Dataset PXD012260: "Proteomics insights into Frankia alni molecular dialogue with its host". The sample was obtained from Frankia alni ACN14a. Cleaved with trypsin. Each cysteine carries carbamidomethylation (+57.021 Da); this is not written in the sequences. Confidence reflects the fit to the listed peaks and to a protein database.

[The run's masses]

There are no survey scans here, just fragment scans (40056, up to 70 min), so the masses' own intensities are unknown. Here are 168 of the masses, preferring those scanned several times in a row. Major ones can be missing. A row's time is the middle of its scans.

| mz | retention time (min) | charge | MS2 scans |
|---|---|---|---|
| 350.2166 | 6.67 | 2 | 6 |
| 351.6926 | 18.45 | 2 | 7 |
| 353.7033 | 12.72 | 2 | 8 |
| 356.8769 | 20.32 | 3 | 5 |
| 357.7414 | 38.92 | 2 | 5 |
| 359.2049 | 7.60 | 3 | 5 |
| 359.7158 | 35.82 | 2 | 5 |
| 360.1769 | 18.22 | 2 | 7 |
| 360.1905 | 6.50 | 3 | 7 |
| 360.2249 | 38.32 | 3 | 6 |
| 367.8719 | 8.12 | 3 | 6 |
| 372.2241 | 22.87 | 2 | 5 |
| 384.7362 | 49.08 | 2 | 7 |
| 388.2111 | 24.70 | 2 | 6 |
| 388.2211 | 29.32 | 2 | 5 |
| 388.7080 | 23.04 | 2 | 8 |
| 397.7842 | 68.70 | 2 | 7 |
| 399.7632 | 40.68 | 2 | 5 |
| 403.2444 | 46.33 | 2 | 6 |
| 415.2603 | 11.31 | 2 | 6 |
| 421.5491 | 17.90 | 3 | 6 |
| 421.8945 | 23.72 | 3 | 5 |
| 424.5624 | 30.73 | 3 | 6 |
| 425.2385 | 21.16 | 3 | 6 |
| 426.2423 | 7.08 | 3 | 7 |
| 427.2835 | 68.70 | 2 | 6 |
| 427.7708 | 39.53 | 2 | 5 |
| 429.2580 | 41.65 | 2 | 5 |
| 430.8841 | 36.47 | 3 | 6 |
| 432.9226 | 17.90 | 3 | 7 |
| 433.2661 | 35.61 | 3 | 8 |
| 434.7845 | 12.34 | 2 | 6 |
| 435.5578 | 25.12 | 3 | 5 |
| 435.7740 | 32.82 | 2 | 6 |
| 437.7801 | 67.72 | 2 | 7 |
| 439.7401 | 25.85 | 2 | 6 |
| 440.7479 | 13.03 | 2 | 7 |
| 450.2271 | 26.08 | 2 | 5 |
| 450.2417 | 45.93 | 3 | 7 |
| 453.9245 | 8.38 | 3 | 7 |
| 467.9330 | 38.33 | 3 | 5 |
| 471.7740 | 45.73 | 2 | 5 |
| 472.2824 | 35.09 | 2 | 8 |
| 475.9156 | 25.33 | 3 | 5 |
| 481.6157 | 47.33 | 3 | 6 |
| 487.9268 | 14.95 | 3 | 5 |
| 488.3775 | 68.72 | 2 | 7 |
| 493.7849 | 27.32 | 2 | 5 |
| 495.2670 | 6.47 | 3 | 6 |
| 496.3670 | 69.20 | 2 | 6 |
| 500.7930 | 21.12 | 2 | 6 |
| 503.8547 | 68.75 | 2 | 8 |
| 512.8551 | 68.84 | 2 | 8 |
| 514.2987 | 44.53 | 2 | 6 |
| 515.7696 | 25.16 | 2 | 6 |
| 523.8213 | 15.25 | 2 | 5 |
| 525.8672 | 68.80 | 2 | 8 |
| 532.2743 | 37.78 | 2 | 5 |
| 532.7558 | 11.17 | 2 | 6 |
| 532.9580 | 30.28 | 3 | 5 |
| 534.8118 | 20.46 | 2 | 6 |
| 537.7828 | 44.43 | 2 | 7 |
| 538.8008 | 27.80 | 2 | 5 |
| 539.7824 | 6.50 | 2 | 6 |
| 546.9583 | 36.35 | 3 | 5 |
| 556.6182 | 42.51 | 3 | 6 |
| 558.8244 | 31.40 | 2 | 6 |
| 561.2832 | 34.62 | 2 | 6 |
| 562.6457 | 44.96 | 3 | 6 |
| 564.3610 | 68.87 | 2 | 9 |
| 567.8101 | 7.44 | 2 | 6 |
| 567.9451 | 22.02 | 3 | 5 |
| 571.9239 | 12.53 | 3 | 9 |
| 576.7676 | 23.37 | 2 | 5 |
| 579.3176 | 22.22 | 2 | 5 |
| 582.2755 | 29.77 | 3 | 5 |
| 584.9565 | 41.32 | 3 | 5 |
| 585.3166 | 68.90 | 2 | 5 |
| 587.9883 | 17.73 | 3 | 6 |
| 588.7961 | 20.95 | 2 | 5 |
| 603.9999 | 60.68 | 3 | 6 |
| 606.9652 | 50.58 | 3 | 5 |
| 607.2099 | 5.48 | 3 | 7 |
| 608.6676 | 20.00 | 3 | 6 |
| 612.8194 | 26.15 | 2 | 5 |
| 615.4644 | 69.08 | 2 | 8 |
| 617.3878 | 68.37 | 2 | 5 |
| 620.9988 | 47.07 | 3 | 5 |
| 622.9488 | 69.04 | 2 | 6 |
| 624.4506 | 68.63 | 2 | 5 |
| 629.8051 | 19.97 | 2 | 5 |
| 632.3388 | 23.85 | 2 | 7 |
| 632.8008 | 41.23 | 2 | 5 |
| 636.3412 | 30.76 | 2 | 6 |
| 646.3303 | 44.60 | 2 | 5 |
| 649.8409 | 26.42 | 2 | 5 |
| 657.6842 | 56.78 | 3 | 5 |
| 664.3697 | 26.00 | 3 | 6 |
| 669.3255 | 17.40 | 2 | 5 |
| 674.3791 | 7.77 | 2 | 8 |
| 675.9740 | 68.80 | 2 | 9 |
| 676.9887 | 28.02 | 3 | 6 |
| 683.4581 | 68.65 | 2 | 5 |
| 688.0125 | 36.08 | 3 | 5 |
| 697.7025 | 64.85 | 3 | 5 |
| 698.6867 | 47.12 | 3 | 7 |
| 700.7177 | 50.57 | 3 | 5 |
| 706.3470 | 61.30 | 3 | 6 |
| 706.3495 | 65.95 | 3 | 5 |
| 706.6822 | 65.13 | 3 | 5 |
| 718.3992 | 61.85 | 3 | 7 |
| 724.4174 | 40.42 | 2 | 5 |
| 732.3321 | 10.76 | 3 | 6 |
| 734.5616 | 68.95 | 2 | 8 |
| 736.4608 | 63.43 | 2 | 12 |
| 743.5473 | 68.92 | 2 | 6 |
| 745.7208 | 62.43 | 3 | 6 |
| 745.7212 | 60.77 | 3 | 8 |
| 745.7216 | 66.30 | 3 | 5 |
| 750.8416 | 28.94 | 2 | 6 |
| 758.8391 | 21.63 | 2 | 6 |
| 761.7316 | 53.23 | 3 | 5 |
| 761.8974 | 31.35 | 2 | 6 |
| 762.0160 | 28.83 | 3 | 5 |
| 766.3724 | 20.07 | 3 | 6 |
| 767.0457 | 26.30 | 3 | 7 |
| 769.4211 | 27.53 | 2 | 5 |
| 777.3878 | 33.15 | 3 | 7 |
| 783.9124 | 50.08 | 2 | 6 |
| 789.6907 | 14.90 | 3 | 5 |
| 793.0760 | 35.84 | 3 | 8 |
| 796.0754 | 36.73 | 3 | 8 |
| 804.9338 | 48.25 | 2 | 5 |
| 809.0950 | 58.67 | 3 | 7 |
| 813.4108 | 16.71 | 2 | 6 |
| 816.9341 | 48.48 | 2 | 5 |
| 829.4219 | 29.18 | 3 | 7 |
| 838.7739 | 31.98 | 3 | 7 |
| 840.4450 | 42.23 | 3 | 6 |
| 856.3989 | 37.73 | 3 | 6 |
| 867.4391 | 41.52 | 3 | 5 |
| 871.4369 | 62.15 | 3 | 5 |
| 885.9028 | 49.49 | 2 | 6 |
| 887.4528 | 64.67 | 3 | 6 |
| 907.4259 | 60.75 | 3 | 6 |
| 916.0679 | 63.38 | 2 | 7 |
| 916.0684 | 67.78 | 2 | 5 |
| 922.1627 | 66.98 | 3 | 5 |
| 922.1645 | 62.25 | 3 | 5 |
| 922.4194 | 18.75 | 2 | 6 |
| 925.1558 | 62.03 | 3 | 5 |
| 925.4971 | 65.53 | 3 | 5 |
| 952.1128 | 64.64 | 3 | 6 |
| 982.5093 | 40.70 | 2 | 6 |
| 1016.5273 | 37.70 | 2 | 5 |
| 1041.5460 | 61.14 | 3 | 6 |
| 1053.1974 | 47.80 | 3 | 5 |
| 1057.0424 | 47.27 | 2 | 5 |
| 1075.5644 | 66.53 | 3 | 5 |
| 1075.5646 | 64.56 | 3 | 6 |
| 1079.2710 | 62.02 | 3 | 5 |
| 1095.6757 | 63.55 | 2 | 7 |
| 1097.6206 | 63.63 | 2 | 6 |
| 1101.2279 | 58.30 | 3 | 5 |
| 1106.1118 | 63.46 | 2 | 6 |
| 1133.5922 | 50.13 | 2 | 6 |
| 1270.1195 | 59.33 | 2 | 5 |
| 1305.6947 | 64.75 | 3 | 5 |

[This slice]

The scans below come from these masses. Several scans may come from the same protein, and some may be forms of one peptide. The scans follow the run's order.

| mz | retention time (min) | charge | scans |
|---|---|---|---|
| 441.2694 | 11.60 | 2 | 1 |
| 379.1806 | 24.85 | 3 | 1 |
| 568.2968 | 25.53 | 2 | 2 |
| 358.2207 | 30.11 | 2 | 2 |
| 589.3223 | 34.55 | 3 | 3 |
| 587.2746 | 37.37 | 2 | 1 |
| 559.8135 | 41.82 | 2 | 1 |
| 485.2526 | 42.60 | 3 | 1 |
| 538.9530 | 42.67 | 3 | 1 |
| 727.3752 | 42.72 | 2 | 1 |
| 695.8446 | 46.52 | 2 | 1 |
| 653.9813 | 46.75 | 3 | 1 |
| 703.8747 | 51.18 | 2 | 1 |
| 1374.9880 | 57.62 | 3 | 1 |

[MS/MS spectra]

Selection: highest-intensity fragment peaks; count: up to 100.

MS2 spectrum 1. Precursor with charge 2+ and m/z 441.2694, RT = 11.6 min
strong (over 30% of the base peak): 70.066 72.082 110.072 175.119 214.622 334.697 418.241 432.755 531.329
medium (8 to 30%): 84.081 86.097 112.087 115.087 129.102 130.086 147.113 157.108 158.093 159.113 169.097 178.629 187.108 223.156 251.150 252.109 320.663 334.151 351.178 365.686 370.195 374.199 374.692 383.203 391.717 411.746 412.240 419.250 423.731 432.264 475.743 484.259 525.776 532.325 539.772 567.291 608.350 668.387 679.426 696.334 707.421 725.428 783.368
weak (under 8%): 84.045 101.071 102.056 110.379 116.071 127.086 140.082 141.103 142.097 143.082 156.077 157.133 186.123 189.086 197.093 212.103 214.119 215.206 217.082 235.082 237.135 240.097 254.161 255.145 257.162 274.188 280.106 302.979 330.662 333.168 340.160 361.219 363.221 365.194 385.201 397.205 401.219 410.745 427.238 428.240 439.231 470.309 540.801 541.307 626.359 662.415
Putative peptide: RPGTPVVR
Probability: 0.98
Protein: Uncharacterized protein (FRAAL2404, Q0RN40)
Peak annotations: 175.119 is y1; 274.188 is y2; 470.309 is y4; 725.428 is y7; 363.221 is y7^2; 254.161 is b2; 255.145 is b5^2; 608.350 is b6; 707.421 is b7; 157.108 is y1-18; 158.093 is y1-17; 257.162 is y2-17; 237.135 is b2-17; 679.426 is a7; 432.264 is p-18^2; 432.755 is p-17^2; 70.066 is P immonium; 72.082 is V immonium; 112.087 is R-17 immonium
Further peaks fit a co-eluting peptide: VNHLGSVR (2+), giving 214.119 is b2; 351.178 is b3; 361.219 is y3; 418.241 is y4; 531.329 is y5; 668.387 is y6

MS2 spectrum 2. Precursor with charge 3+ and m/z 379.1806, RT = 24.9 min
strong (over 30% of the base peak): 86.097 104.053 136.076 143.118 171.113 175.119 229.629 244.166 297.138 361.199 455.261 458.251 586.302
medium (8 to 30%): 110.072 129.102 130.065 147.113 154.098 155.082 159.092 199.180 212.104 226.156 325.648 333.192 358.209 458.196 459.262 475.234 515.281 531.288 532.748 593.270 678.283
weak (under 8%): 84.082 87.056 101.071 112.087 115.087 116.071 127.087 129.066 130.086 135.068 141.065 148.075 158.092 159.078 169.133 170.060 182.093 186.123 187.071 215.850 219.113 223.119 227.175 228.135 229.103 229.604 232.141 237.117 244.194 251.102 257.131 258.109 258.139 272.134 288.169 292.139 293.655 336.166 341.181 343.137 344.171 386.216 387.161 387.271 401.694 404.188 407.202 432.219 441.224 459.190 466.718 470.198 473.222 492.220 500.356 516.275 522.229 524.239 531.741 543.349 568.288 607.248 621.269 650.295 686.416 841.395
Putative peptide: ADRDYGPWR
Probability: 0.99
Protein: Hydrolase (FRAAL3995, Q0RIN1)
Peak annotations: 175.119 is y1; 361.199 is y2; 458.251 is y3; 229.629 is y3^2; 258.139 is y4^2; 475.234 is y7^2; 532.748 is y8^2; 187.071 is b2; 458.196 is b4; 229.604 is b4^2; 678.283 is b6; 158.092 is y1-17; 344.171 is y2-17; 441.224 is y3-17; 466.718 is y7-17^2; 524.239 is y8-17^2; 159.078 is a2; 387.161 is int(DRD); 492.220 is int(RDYG); 112.087 is R-17 immonium; 136.076 is Y immonium; 159.092 is W immonium
Further peaks fit a co-eluting peptide: AGEIIVR (2+), giving 129.066 is b2; 258.109 is b3; 387.271 is y3; 500.356 is y4; 686.416 is y6

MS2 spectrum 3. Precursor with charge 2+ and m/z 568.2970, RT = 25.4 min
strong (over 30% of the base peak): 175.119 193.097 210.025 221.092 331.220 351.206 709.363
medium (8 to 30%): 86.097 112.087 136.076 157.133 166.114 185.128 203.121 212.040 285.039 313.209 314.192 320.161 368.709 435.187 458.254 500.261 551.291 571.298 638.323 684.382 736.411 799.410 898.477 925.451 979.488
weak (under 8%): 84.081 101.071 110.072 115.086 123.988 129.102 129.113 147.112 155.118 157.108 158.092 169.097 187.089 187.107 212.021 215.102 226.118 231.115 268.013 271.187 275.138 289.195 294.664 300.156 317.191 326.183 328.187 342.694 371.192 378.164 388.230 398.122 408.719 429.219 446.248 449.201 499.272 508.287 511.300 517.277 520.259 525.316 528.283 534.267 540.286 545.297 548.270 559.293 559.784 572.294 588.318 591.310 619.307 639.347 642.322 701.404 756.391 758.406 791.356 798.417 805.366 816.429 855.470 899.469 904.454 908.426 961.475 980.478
Putative peptide: GYVDLAADRR
Probability: 0.99
Protein: Hydrolase (FRAAL3995, Q0RIN1)
Peak annotations: 175.119 is y1; 331.220 is y2; 446.248 is y3; 517.277 is y4; 588.318 is y5; 294.664 is y5^2; 701.404 is y6; 351.206 is y6^2; 816.429 is y7; 408.719 is y7^2; 458.254 is y8^2; 221.092 is b2; 320.161 is b3; 435.187 is b4; 548.270 is b5; 619.307 is b6; 805.366 is b8; 961.475 is b9; 157.108 is y1-18; 158.092 is y1-17; 313.209 is y2-18; 314.192 is y2-17; 429.219 is y3-17; 499.272 is y4-18; 500.261 is y4-17; 571.298 is y5-17; 684.382 is y6-17; 342.694 is y6-17^2; 798.417 is y7-18; 799.410 is y7-17; 898.477 is y8-17; 193.097 is a2; 591.310 is a6; 559.293 is p-18^2; 559.784 is p-17^2; 157.133 is int(LA-28); 185.128 is int(LA); 187.107 is int(VD-28); 215.102 is int(VD); 300.156 is int(DLA); 328.187 is int(VDL); 371.192 is int(DLAA); 378.164 is int(YVD); 86.097 is L/I immonium; 112.087 is R-17 immonium; 129.113 is R immonium; 136.076 is Y immonium

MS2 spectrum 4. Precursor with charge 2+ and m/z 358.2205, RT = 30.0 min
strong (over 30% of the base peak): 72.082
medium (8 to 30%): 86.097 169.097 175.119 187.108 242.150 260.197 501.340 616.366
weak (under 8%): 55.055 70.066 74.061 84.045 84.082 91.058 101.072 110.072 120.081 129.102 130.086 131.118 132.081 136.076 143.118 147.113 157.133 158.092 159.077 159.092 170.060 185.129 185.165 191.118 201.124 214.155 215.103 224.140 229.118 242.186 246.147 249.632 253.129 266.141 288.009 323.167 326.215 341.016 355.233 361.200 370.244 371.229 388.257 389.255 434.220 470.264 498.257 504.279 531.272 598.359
Putative peptide: VEIVAGK
Probability: 0.75
Protein: Alkanal monooxygenase (FMN-linked) (FRAAL3343, Q0RKH1), if the peptide is right
Peak annotations: 147.113 is y1; 616.366 is y6; 229.118 is b2; 129.102 is y1-18; 130.086 is y1-17; 187.108 is y2-17; 598.359 is y6-18; 201.124 is a2; 72.082 is V immonium; 84.045 is E-18 immonium; 84.082 is K-17 immonium; 86.097 is L/I immonium

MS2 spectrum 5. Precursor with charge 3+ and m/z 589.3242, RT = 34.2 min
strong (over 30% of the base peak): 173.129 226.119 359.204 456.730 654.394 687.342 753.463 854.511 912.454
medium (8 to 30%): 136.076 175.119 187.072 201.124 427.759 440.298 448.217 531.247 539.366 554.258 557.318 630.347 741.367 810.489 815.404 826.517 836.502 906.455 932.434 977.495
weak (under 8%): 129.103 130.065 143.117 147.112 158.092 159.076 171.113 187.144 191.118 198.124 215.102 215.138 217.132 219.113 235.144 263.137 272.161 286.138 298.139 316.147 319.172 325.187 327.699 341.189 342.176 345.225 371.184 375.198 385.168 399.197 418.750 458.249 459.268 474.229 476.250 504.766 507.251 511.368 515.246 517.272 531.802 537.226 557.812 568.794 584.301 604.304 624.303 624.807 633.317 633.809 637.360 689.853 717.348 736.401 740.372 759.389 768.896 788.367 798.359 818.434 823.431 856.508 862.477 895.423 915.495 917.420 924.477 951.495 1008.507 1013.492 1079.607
Putative peptide: RAVIVDVTPQVNDPSR
Probability: 0.99
Protein: Hydrolase (FRAAL3995, Q0RIN1)
Peak annotations: 175.119 is y1; 359.204 is y3; 474.229 is y4; 687.342 is y6; 815.404 is y7; 912.454 is y8; 456.730 is y8^2; 1013.492 is y9; 507.251 is y9^2; 440.298 is b4; 539.366 is b5; 654.394 is b6; 327.699 is b6^2; 753.463 is b7; 854.511 is b8; 427.759 is b8^2; 158.092 is y1-17; 342.176 is y3-17; 399.197 is y7-18^2; 895.423 is y8-17; 448.217 is y8-17^2; 836.502 is b8-18; 418.750 is b8-18^2; 531.802 is b10-17^2; 511.368 is a5; 826.517 is a8; 143.117 is int(AV-28); 171.113 is int(AV); 173.129 is int(VT-28); 198.124 is int(PQ-28); 201.124 is int(VT); 215.102 is int(VD); 226.119 is int(PQ); 325.187 is int(PQV); 554.258 is int(PQVND)

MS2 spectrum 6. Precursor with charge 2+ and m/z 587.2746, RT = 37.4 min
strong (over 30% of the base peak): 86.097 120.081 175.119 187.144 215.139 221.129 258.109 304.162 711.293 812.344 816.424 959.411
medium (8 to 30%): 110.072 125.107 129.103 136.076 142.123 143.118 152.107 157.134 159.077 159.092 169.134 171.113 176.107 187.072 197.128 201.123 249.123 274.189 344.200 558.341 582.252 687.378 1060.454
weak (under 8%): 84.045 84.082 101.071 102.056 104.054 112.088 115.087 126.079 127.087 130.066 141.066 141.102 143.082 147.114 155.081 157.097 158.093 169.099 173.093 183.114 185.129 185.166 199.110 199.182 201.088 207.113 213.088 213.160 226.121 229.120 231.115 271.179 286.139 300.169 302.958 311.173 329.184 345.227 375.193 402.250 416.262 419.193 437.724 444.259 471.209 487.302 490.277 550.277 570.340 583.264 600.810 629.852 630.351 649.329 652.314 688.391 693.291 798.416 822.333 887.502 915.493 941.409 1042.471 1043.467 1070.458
Putative peptide: LTFTEYDER
Probability: 0.99
Protein: Uncharacterized protein (FRAAL2404, Q0RN40)
Peak annotations: 175.119 is y1; 304.162 is y2; 419.193 is y3; 582.252 is y4; 711.293 is y5; 812.344 is y6; 959.411 is y7; 1060.454 is y8; 215.139 is b2; 158.093 is y1-17; 693.291 is y5-18; 941.409 is y7-18; 471.209 is y7-18^2; 197.128 is b2-18; 344.200 is b3-18; 187.144 is a2; 221.129 is int(TF-28); 231.115 is int(TF-18); 249.123 is int(TF); 84.045 is E-18 immonium; 86.097 is L/I immonium; 102.056 is E immonium; 112.088 is R-17 immonium; 120.081 is F immonium; 136.076 is Y immonium
Further peaks fit a co-eluting peptide: ADAVEEAAAAVR (2+), giving 187.072 is b2; 258.109 is b3; 274.189 is y2; 345.227 is y3; 416.262 is y4; 487.302 is y5; 687.378 is y7; 816.424 is y8; 915.493 is y9

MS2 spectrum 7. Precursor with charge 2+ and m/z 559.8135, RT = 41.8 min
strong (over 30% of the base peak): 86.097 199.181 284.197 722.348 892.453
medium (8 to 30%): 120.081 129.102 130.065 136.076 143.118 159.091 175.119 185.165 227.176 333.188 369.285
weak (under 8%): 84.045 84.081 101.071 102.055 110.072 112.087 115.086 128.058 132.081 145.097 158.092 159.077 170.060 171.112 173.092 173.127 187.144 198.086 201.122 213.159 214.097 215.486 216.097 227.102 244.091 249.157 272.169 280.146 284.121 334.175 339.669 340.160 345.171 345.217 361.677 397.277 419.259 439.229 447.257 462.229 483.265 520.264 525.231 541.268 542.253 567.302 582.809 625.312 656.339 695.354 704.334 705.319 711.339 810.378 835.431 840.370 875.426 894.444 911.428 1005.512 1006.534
Putative peptide: LIGIYPEGTR
Probability: 0.99
Protein: 1-acylglycerol-3-phosphate O-acyltransferase (FRAAL5087, Q0RFL5)
Peak annotations: 175.119 is y1; 333.188 is y3; 462.229 is y4; 280.146 is y5^2; 722.348 is y6; 361.677 is y6^2; 835.431 is y7; 892.453 is y8; 227.176 is b2; 284.197 is b3; 397.277 is b4; 158.092 is y1-17; 541.268 is y5-18; 542.253 is y5-17; 704.334 is y6-18; 705.319 is y6-17; 875.426 is y8-17; 199.181 is a2; 369.285 is a4; 143.118 is int(IG-28); 159.077 is int(GT); 171.112 is int(IG); 227.102 is int(PE); 334.175 is int(GIY); 447.257 is int(IGIY); 84.045 is E-18 immonium; 86.097 is L/I immonium; 102.055 is E immonium; 112.087 is R-17 immonium; 136.076 is Y immonium

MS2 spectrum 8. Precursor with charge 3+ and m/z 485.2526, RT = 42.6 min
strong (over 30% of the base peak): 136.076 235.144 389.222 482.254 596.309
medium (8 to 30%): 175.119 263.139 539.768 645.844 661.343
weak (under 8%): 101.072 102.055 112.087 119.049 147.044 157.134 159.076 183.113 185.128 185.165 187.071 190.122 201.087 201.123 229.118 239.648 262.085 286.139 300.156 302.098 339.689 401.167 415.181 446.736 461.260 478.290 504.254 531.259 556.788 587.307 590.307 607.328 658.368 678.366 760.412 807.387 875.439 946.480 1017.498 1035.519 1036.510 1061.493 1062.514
Putative peptide: YVLDADVAEFRR
Probability: 0.99
Protein: Hydrolase (FRAAL3995, Q0RIN1)
Peak annotations: 175.119 is y1; 478.290 is y3; 239.648 is y3^2; 607.328 is y4; 678.366 is y5; 339.689 is y5^2; 389.222 is y6^2; 446.736 is y7^2; 482.254 is y8^2; 539.768 is y9^2; 596.309 is y10^2; 645.844 is y11^2; 263.139 is b2; 461.260 is y3-17; 590.307 is y4-17; 661.343 is y5-17; 760.412 is y6-17; 875.439 is y7-17; 946.480 is y8-17; 1061.493 is y9-17; 531.259 is y9-17^2; 587.307 is y10-18^2; 235.144 is a2; 159.076 is int(DA-28); 187.071 is int(DA); 201.087 is int(AE); 201.123 is int(LD-28); 229.118 is int(LD); 286.139 is int(ADV); 300.156 is int(LDA); 302.098 is int(DAD); 401.167 is int(DADV); 415.181 is int(LDAD); 504.254 is int(AEFR); 102.055 is E immonium; 112.087 is R-17 immonium; 136.076 is Y immonium

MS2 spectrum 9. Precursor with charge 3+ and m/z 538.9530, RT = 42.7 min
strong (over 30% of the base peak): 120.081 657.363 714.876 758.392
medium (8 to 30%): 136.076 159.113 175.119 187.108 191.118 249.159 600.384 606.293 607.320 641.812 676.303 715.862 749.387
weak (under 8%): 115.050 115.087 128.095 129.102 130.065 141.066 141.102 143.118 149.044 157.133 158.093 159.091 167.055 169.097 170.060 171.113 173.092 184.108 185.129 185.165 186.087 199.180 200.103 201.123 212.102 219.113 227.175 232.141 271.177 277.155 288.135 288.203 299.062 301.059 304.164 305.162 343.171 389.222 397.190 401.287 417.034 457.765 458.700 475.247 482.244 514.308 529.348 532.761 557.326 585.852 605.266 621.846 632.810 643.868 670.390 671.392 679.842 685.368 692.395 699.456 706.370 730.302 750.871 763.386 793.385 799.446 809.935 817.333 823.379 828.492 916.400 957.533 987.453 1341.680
Putative peptide: VSDAEREEVAQLLR
Probability: 0.99
Protein: Uncharacterized protein (FRAAL2404, Q0RN40)
Peak annotations: 175.119 is y1; 288.203 is y2; 401.287 is y3; 529.348 is y4; 600.384 is y5; 699.456 is y6; 828.492 is y7; 957.533 is y8; 557.326 is y9^2; 621.846 is y10^2; 657.363 is y11^2; 714.876 is y12^2; 758.392 is y13^2; 187.108 is b2; 916.400 is b8; 458.700 is b8^2; 158.093 is y1-17; 271.177 is y2-17; 706.370 is y12-17^2; 749.387 is y13-18^2; 169.097 is b2-18; 159.113 is a2; 143.118 is int(VA-28); 171.113 is int(VA); 199.180 is int(LL-28); 200.103 is int(AQ); 227.175 is int(LL)

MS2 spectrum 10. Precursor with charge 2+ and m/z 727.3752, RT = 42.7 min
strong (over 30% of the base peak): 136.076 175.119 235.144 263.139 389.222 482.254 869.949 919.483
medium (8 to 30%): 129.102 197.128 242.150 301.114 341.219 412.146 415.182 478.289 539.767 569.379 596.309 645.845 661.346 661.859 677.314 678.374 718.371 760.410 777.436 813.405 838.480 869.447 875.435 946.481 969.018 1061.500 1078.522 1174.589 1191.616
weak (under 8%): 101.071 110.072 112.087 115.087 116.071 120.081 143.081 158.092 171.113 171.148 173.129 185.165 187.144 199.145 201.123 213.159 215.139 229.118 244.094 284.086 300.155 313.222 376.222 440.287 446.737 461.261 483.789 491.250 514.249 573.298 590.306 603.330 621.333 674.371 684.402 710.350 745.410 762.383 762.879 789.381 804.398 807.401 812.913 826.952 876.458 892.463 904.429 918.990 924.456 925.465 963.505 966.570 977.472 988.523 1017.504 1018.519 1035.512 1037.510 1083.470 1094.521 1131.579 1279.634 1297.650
The same neutral mass as scan 8, in a different charge state and at about the same time. The peaks in common include that scan's y3, y5, y6^2, y7^2, y8^2, y9^2, y10^2 and y11^2.
Putative peptide: YVLDADVAEFRR
Probability: 0.99
Protein: Hydrolase (FRAAL3995, Q0RIN1)
Peak annotations: 175.119 is y1; 478.289 is y3; 678.374 is y5; 777.436 is y6; 389.222 is y6^2; 892.463 is y7; 446.737 is y7^2; 963.505 is y8; 482.254 is y8^2; 1078.522 is y9; 539.767 is y9^2; 1191.616 is y10; 596.309 is y10^2; 645.845 is y11^2; 263.139 is b2; 376.222 is b3; 491.250 is b4; 677.314 is b6; 1279.634 is b11; 158.092 is y1-17; 461.261 is y3-17; 590.306 is y4-17; 661.346 is y5-17; 760.410 is y6-17; 875.435 is y7-17; 946.481 is y8-17; 1061.500 is y9-17; 1174.589 is y10-17; 235.144 is a2; 718.371 is p-18^2; 171.113 is int(VA); 185.165 is int(VL-28); 201.123 is int(LD-28); 213.159 is int(VL); 229.118 is int(LD); 300.155 is int(LDA); 415.182 is int(LDAD); 112.087 is R-17 immonium; 120.081 is F immonium; 136.076 is Y immonium

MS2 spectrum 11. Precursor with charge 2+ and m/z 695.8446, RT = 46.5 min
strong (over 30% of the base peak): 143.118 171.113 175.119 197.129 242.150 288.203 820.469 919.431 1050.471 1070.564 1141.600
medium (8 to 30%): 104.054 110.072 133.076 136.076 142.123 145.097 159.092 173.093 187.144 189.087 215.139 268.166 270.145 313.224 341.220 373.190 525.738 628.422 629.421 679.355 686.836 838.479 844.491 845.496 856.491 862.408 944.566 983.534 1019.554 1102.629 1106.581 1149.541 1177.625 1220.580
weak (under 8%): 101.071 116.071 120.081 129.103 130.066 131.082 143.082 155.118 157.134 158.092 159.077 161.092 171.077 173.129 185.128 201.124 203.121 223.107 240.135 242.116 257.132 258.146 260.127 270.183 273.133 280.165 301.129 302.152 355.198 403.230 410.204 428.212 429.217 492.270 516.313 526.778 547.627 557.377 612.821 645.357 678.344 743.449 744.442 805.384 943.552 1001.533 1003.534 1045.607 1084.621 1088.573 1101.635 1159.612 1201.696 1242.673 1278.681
Putative peptide: AVAVMGGCELDLR
Probability: 0.99
Protein: Uncharacterized protein (FRAAL2404, Q0RN40)
Peak annotations: 175.119 is y1; 288.203 is y2; 403.230 is y3; 516.313 is y4; 645.357 is y5; 805.384 is y6; 862.408 is y7; 919.431 is y8; 1050.471 is y9; 525.738 is y9^2; 1149.541 is y10; 1220.580 is y11; 171.113 is b2; 242.150 is b3; 341.220 is b4; 158.092 is y1-17; 143.118 is a2; 313.224 is a4; 686.836 is p-18^2; 270.183 is int(VAV); 302.152 is int(AVM); 104.054 is M immonium

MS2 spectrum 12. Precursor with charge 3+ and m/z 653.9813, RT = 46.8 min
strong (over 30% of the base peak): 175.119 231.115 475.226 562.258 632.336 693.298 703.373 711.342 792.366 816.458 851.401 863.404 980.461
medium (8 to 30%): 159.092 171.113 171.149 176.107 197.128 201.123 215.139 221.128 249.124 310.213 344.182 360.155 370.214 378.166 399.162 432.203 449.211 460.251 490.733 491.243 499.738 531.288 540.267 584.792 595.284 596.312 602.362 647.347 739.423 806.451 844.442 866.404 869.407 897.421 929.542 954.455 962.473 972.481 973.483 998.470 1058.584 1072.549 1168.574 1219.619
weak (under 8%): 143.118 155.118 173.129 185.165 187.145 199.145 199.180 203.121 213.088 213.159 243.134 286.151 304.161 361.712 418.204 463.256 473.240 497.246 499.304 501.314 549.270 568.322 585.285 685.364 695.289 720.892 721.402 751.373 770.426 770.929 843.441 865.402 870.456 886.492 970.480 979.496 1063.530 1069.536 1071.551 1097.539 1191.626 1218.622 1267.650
Putative peptide: REPGGVDWTVAVMSGNER
Probability: 0.99
Protein: Uncharacterized protein (FRAAL2404, Q0RN40)
Peak annotations: 175.119 is y1; 304.161 is y2; 418.204 is y3; 475.226 is y4; 562.258 is y5; 693.298 is y6; 792.366 is y7; 863.404 is y8; 432.203 is y8^2; 962.473 is y9; 286.151 is b2; 497.246 is b5; 249.124 is b5^2; 596.312 is b6; 711.342 is b7; 897.421 is b8; 449.211 is b8^2; 998.470 is b9; 499.738 is b9^2; 1097.539 is b10; 549.270 is b10^2; 1168.574 is b11; 584.792 is b11^2; 1267.650 is b12; 980.461 is b9-18; 490.733 is b9-18^2; 540.267 is b10-18^2; 568.322 is a6; 970.480 is a9; 1069.536 is a10; 143.118 is int(VA-28); 171.113 is int(VA); 173.129 is int(TV-28); 201.123 is int(TV); 203.121 is int(VM-28); 231.115 is int(VM); 159.092 is W immonium
Further peaks fit a co-eluting peptide: VVERFPDEVFHTVINR (3+), giving 199.145 is b2; 501.314 is y4; 602.362 is y5; 739.423 is y6; 843.441 is b7; 886.492 is y7; 972.481 is b8; 1071.551 is b9; 1218.622 is b10

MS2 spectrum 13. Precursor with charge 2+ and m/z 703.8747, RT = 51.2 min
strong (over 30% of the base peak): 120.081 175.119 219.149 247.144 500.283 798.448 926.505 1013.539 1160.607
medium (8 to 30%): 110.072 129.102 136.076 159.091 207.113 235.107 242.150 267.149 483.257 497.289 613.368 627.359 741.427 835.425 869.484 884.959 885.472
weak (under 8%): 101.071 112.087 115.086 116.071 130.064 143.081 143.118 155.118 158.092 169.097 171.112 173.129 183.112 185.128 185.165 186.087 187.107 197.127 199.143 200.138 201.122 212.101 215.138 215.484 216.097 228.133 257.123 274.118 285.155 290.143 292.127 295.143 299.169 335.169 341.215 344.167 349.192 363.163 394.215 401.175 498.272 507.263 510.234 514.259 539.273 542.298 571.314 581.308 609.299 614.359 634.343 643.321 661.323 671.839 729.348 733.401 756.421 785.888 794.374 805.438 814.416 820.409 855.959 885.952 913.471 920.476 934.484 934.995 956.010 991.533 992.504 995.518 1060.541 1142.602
Putative peptide: VFFSGAGQIPIDR
Probability: 0.99
Protein: 1-acylglycerol-3-phosphate O-acyltransferase (FRAAL5087, Q0RFL5)
Peak annotations: 175.119 is y1; 290.143 is y2; 500.283 is y4; 613.368 is y5; 741.427 is y6; 798.448 is y7; 869.484 is y8; 926.505 is y9; 1013.539 is y10; 1160.607 is y11; 247.144 is b2; 394.215 is b3; 609.299 is b6; 158.092 is y1-17; 483.257 is y4-17; 995.518 is y10-18; 498.272 is y10-18^2; 1142.602 is y11-18; 219.149 is a2; 581.308 is a6; 186.087 is int(GQ); 207.113 is int(FS-28); 216.097 is int(SGA); 235.107 is int(FS); 242.150 is int(QI); 257.123 is int(AGQ); 267.149 is int(FF-28); 274.118 is int(FSG-18); 292.127 is int(FSG); 295.143 is int(FF); 299.169 is int(GQI); 101.071 is Q immonium; 112.087 is R-17 immonium; 120.081 is F immonium

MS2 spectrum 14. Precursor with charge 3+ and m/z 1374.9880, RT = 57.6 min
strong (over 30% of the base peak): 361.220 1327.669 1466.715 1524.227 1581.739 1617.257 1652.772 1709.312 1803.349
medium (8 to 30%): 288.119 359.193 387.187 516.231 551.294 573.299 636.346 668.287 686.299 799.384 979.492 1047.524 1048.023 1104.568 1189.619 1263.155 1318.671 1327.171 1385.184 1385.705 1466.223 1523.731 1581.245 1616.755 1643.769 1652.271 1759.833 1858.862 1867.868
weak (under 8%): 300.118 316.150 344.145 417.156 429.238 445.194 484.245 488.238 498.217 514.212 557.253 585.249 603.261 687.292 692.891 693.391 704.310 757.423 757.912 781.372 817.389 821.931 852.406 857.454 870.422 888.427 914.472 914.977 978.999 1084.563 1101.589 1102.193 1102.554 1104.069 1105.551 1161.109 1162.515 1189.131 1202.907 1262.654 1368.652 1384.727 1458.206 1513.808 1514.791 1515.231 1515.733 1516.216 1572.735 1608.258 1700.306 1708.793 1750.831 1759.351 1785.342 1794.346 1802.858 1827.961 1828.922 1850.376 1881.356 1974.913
Putative peptide: ATDVESTLAADDYDEFGLLHEN[+0.9840]AEELGLPFAGRPDVSR selected as M+2
Probability: 0.90
Protein: Hydrolase (FRAAL3995, Q0RIN1)
Peak annotations: 361.220 is y3; 573.299 is y5; 857.454 is y8; 429.238 is y8^2; 1101.589 is y10; 551.294 is y10^2; 636.346 is y12^2; 692.891 is y13^2; 1513.808 is y14; 757.423 is y14^2; 821.931 is y15^2; 1828.922 is y17; 914.977 is y17^2; 979.492 is y18^2; 1048.023 is y19^2; 1104.568 is y20^2; 1161.109 is y21^2; 1189.619 is y22^2; 1263.155 is y23^2; 1327.669 is y24^2; 1385.184 is y25^2; 1466.715 is y26^2; 1524.227 is y27^2; 1581.739 is y28^2; 1617.257 is y29^2; 1652.772 is y30^2; 1709.312 is y31^2; 1759.833 is y32^2; 1803.349 is y33^2; 1867.868 is y34^2; 1974.913 is y36^2; 288.119 is b3; 387.187 is b4; 516.231 is b5; 603.261 is b6; 704.310 is b7; 817.389 is b8; 888.427 is b9; 1084.563 is y10-17; 1318.671 is y24-18^2; 1458.206 is y26-17^2; 1515.231 is y27-18^2; 1515.733 is y27-17^2; 1572.735 is y28-18^2; 1608.258 is y29-18^2; 1643.769 is y30-18^2; 1700.306 is y31-18^2; 1750.831 is y32-18^2; 1794.346 is y33-18^2; 1858.862 is y34-18^2; 498.217 is b5-18; 585.249 is b6-18; 686.299 is b7-18; 799.384 is b8-18; 870.422 is b9-18; 359.193 is a4; 488.238 is a5; 1368.652 is p-17^3; 316.150 is int(TDV); 344.145 is int(DVE); 445.194 is int(TDVE); 693.391 is y13^2 13C

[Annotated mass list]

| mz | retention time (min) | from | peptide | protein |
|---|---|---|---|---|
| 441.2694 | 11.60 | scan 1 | RPGTPVVR | Uncharacterized protein (Q0RN40) |
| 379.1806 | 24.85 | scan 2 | ADRDYGPWR | Hydrolase (Q0RIN1) |
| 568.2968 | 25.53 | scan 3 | GYVDLAADRR | Hydrolase (Q0RIN1) |
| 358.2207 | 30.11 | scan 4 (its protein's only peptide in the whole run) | VEIVAGK (uncertain) | Alkanal monooxygenase (FMN-linked) (Q0RKH1), if the peptide is right (rests on one peptide) |
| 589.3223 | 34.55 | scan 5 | RAVIVDVTPQVNDPSR | Hydrolase (Q0RIN1) |
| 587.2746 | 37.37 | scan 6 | LTFTEYDER | Uncharacterized protein (Q0RN40) |
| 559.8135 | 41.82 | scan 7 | LIGIYPEGTR | 1-acylglycerol-3-phosphate O-acyltransferase (Q0RFL5) |
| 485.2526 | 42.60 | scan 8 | YVLDADVAEFRR | Hydrolase (Q0RIN1) |
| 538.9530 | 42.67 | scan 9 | VSDAEREEVAQLLR | Uncharacterized protein (Q0RN40) |
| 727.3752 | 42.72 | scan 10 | YVLDADVAEFRR | Hydrolase (Q0RIN1) |
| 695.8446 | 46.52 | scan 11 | AVAVMGGCELDLR | Uncharacterized protein (Q0RN40) |
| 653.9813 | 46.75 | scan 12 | REPGGVDWTVAVMSGNER | Uncharacterized protein (Q0RN40) |
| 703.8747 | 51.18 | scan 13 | VFFSGAGQIPIDR | 1-acylglycerol-3-phosphate O-acyltransferase (Q0RFL5) |
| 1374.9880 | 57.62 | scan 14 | ATDVESTLAADDYDEFGLLHEN[+0.9840]AEELGLPFAGRPDVSR selected as M+2 | Hydrolase (Q0RIN1) |

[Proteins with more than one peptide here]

- Scans 1, 6, 9, 11 and 12: 5 peptides of Uncharacterized protein (FRAAL2404, Q0RN40). These scans cover residues 16-29, 37-45, 106-123, 135-147 and 198-205 of its 260 residues.
- Scans 2, 3, 5, 8, 10 and 14: 5 peptides of Hydrolase (FRAAL3995, Q0RIN1). These scans cover residues 2-49, 101-109, 151-166 and 267-278 of its 314 residues.
- Scans 7 and 13: 2 peptides of 1-acylglycerol-3-phosphate O-acyltransferase (FRAAL5087, Q0RFL5). These scans cover residues 82-94 and 116-125 of its 318 residues.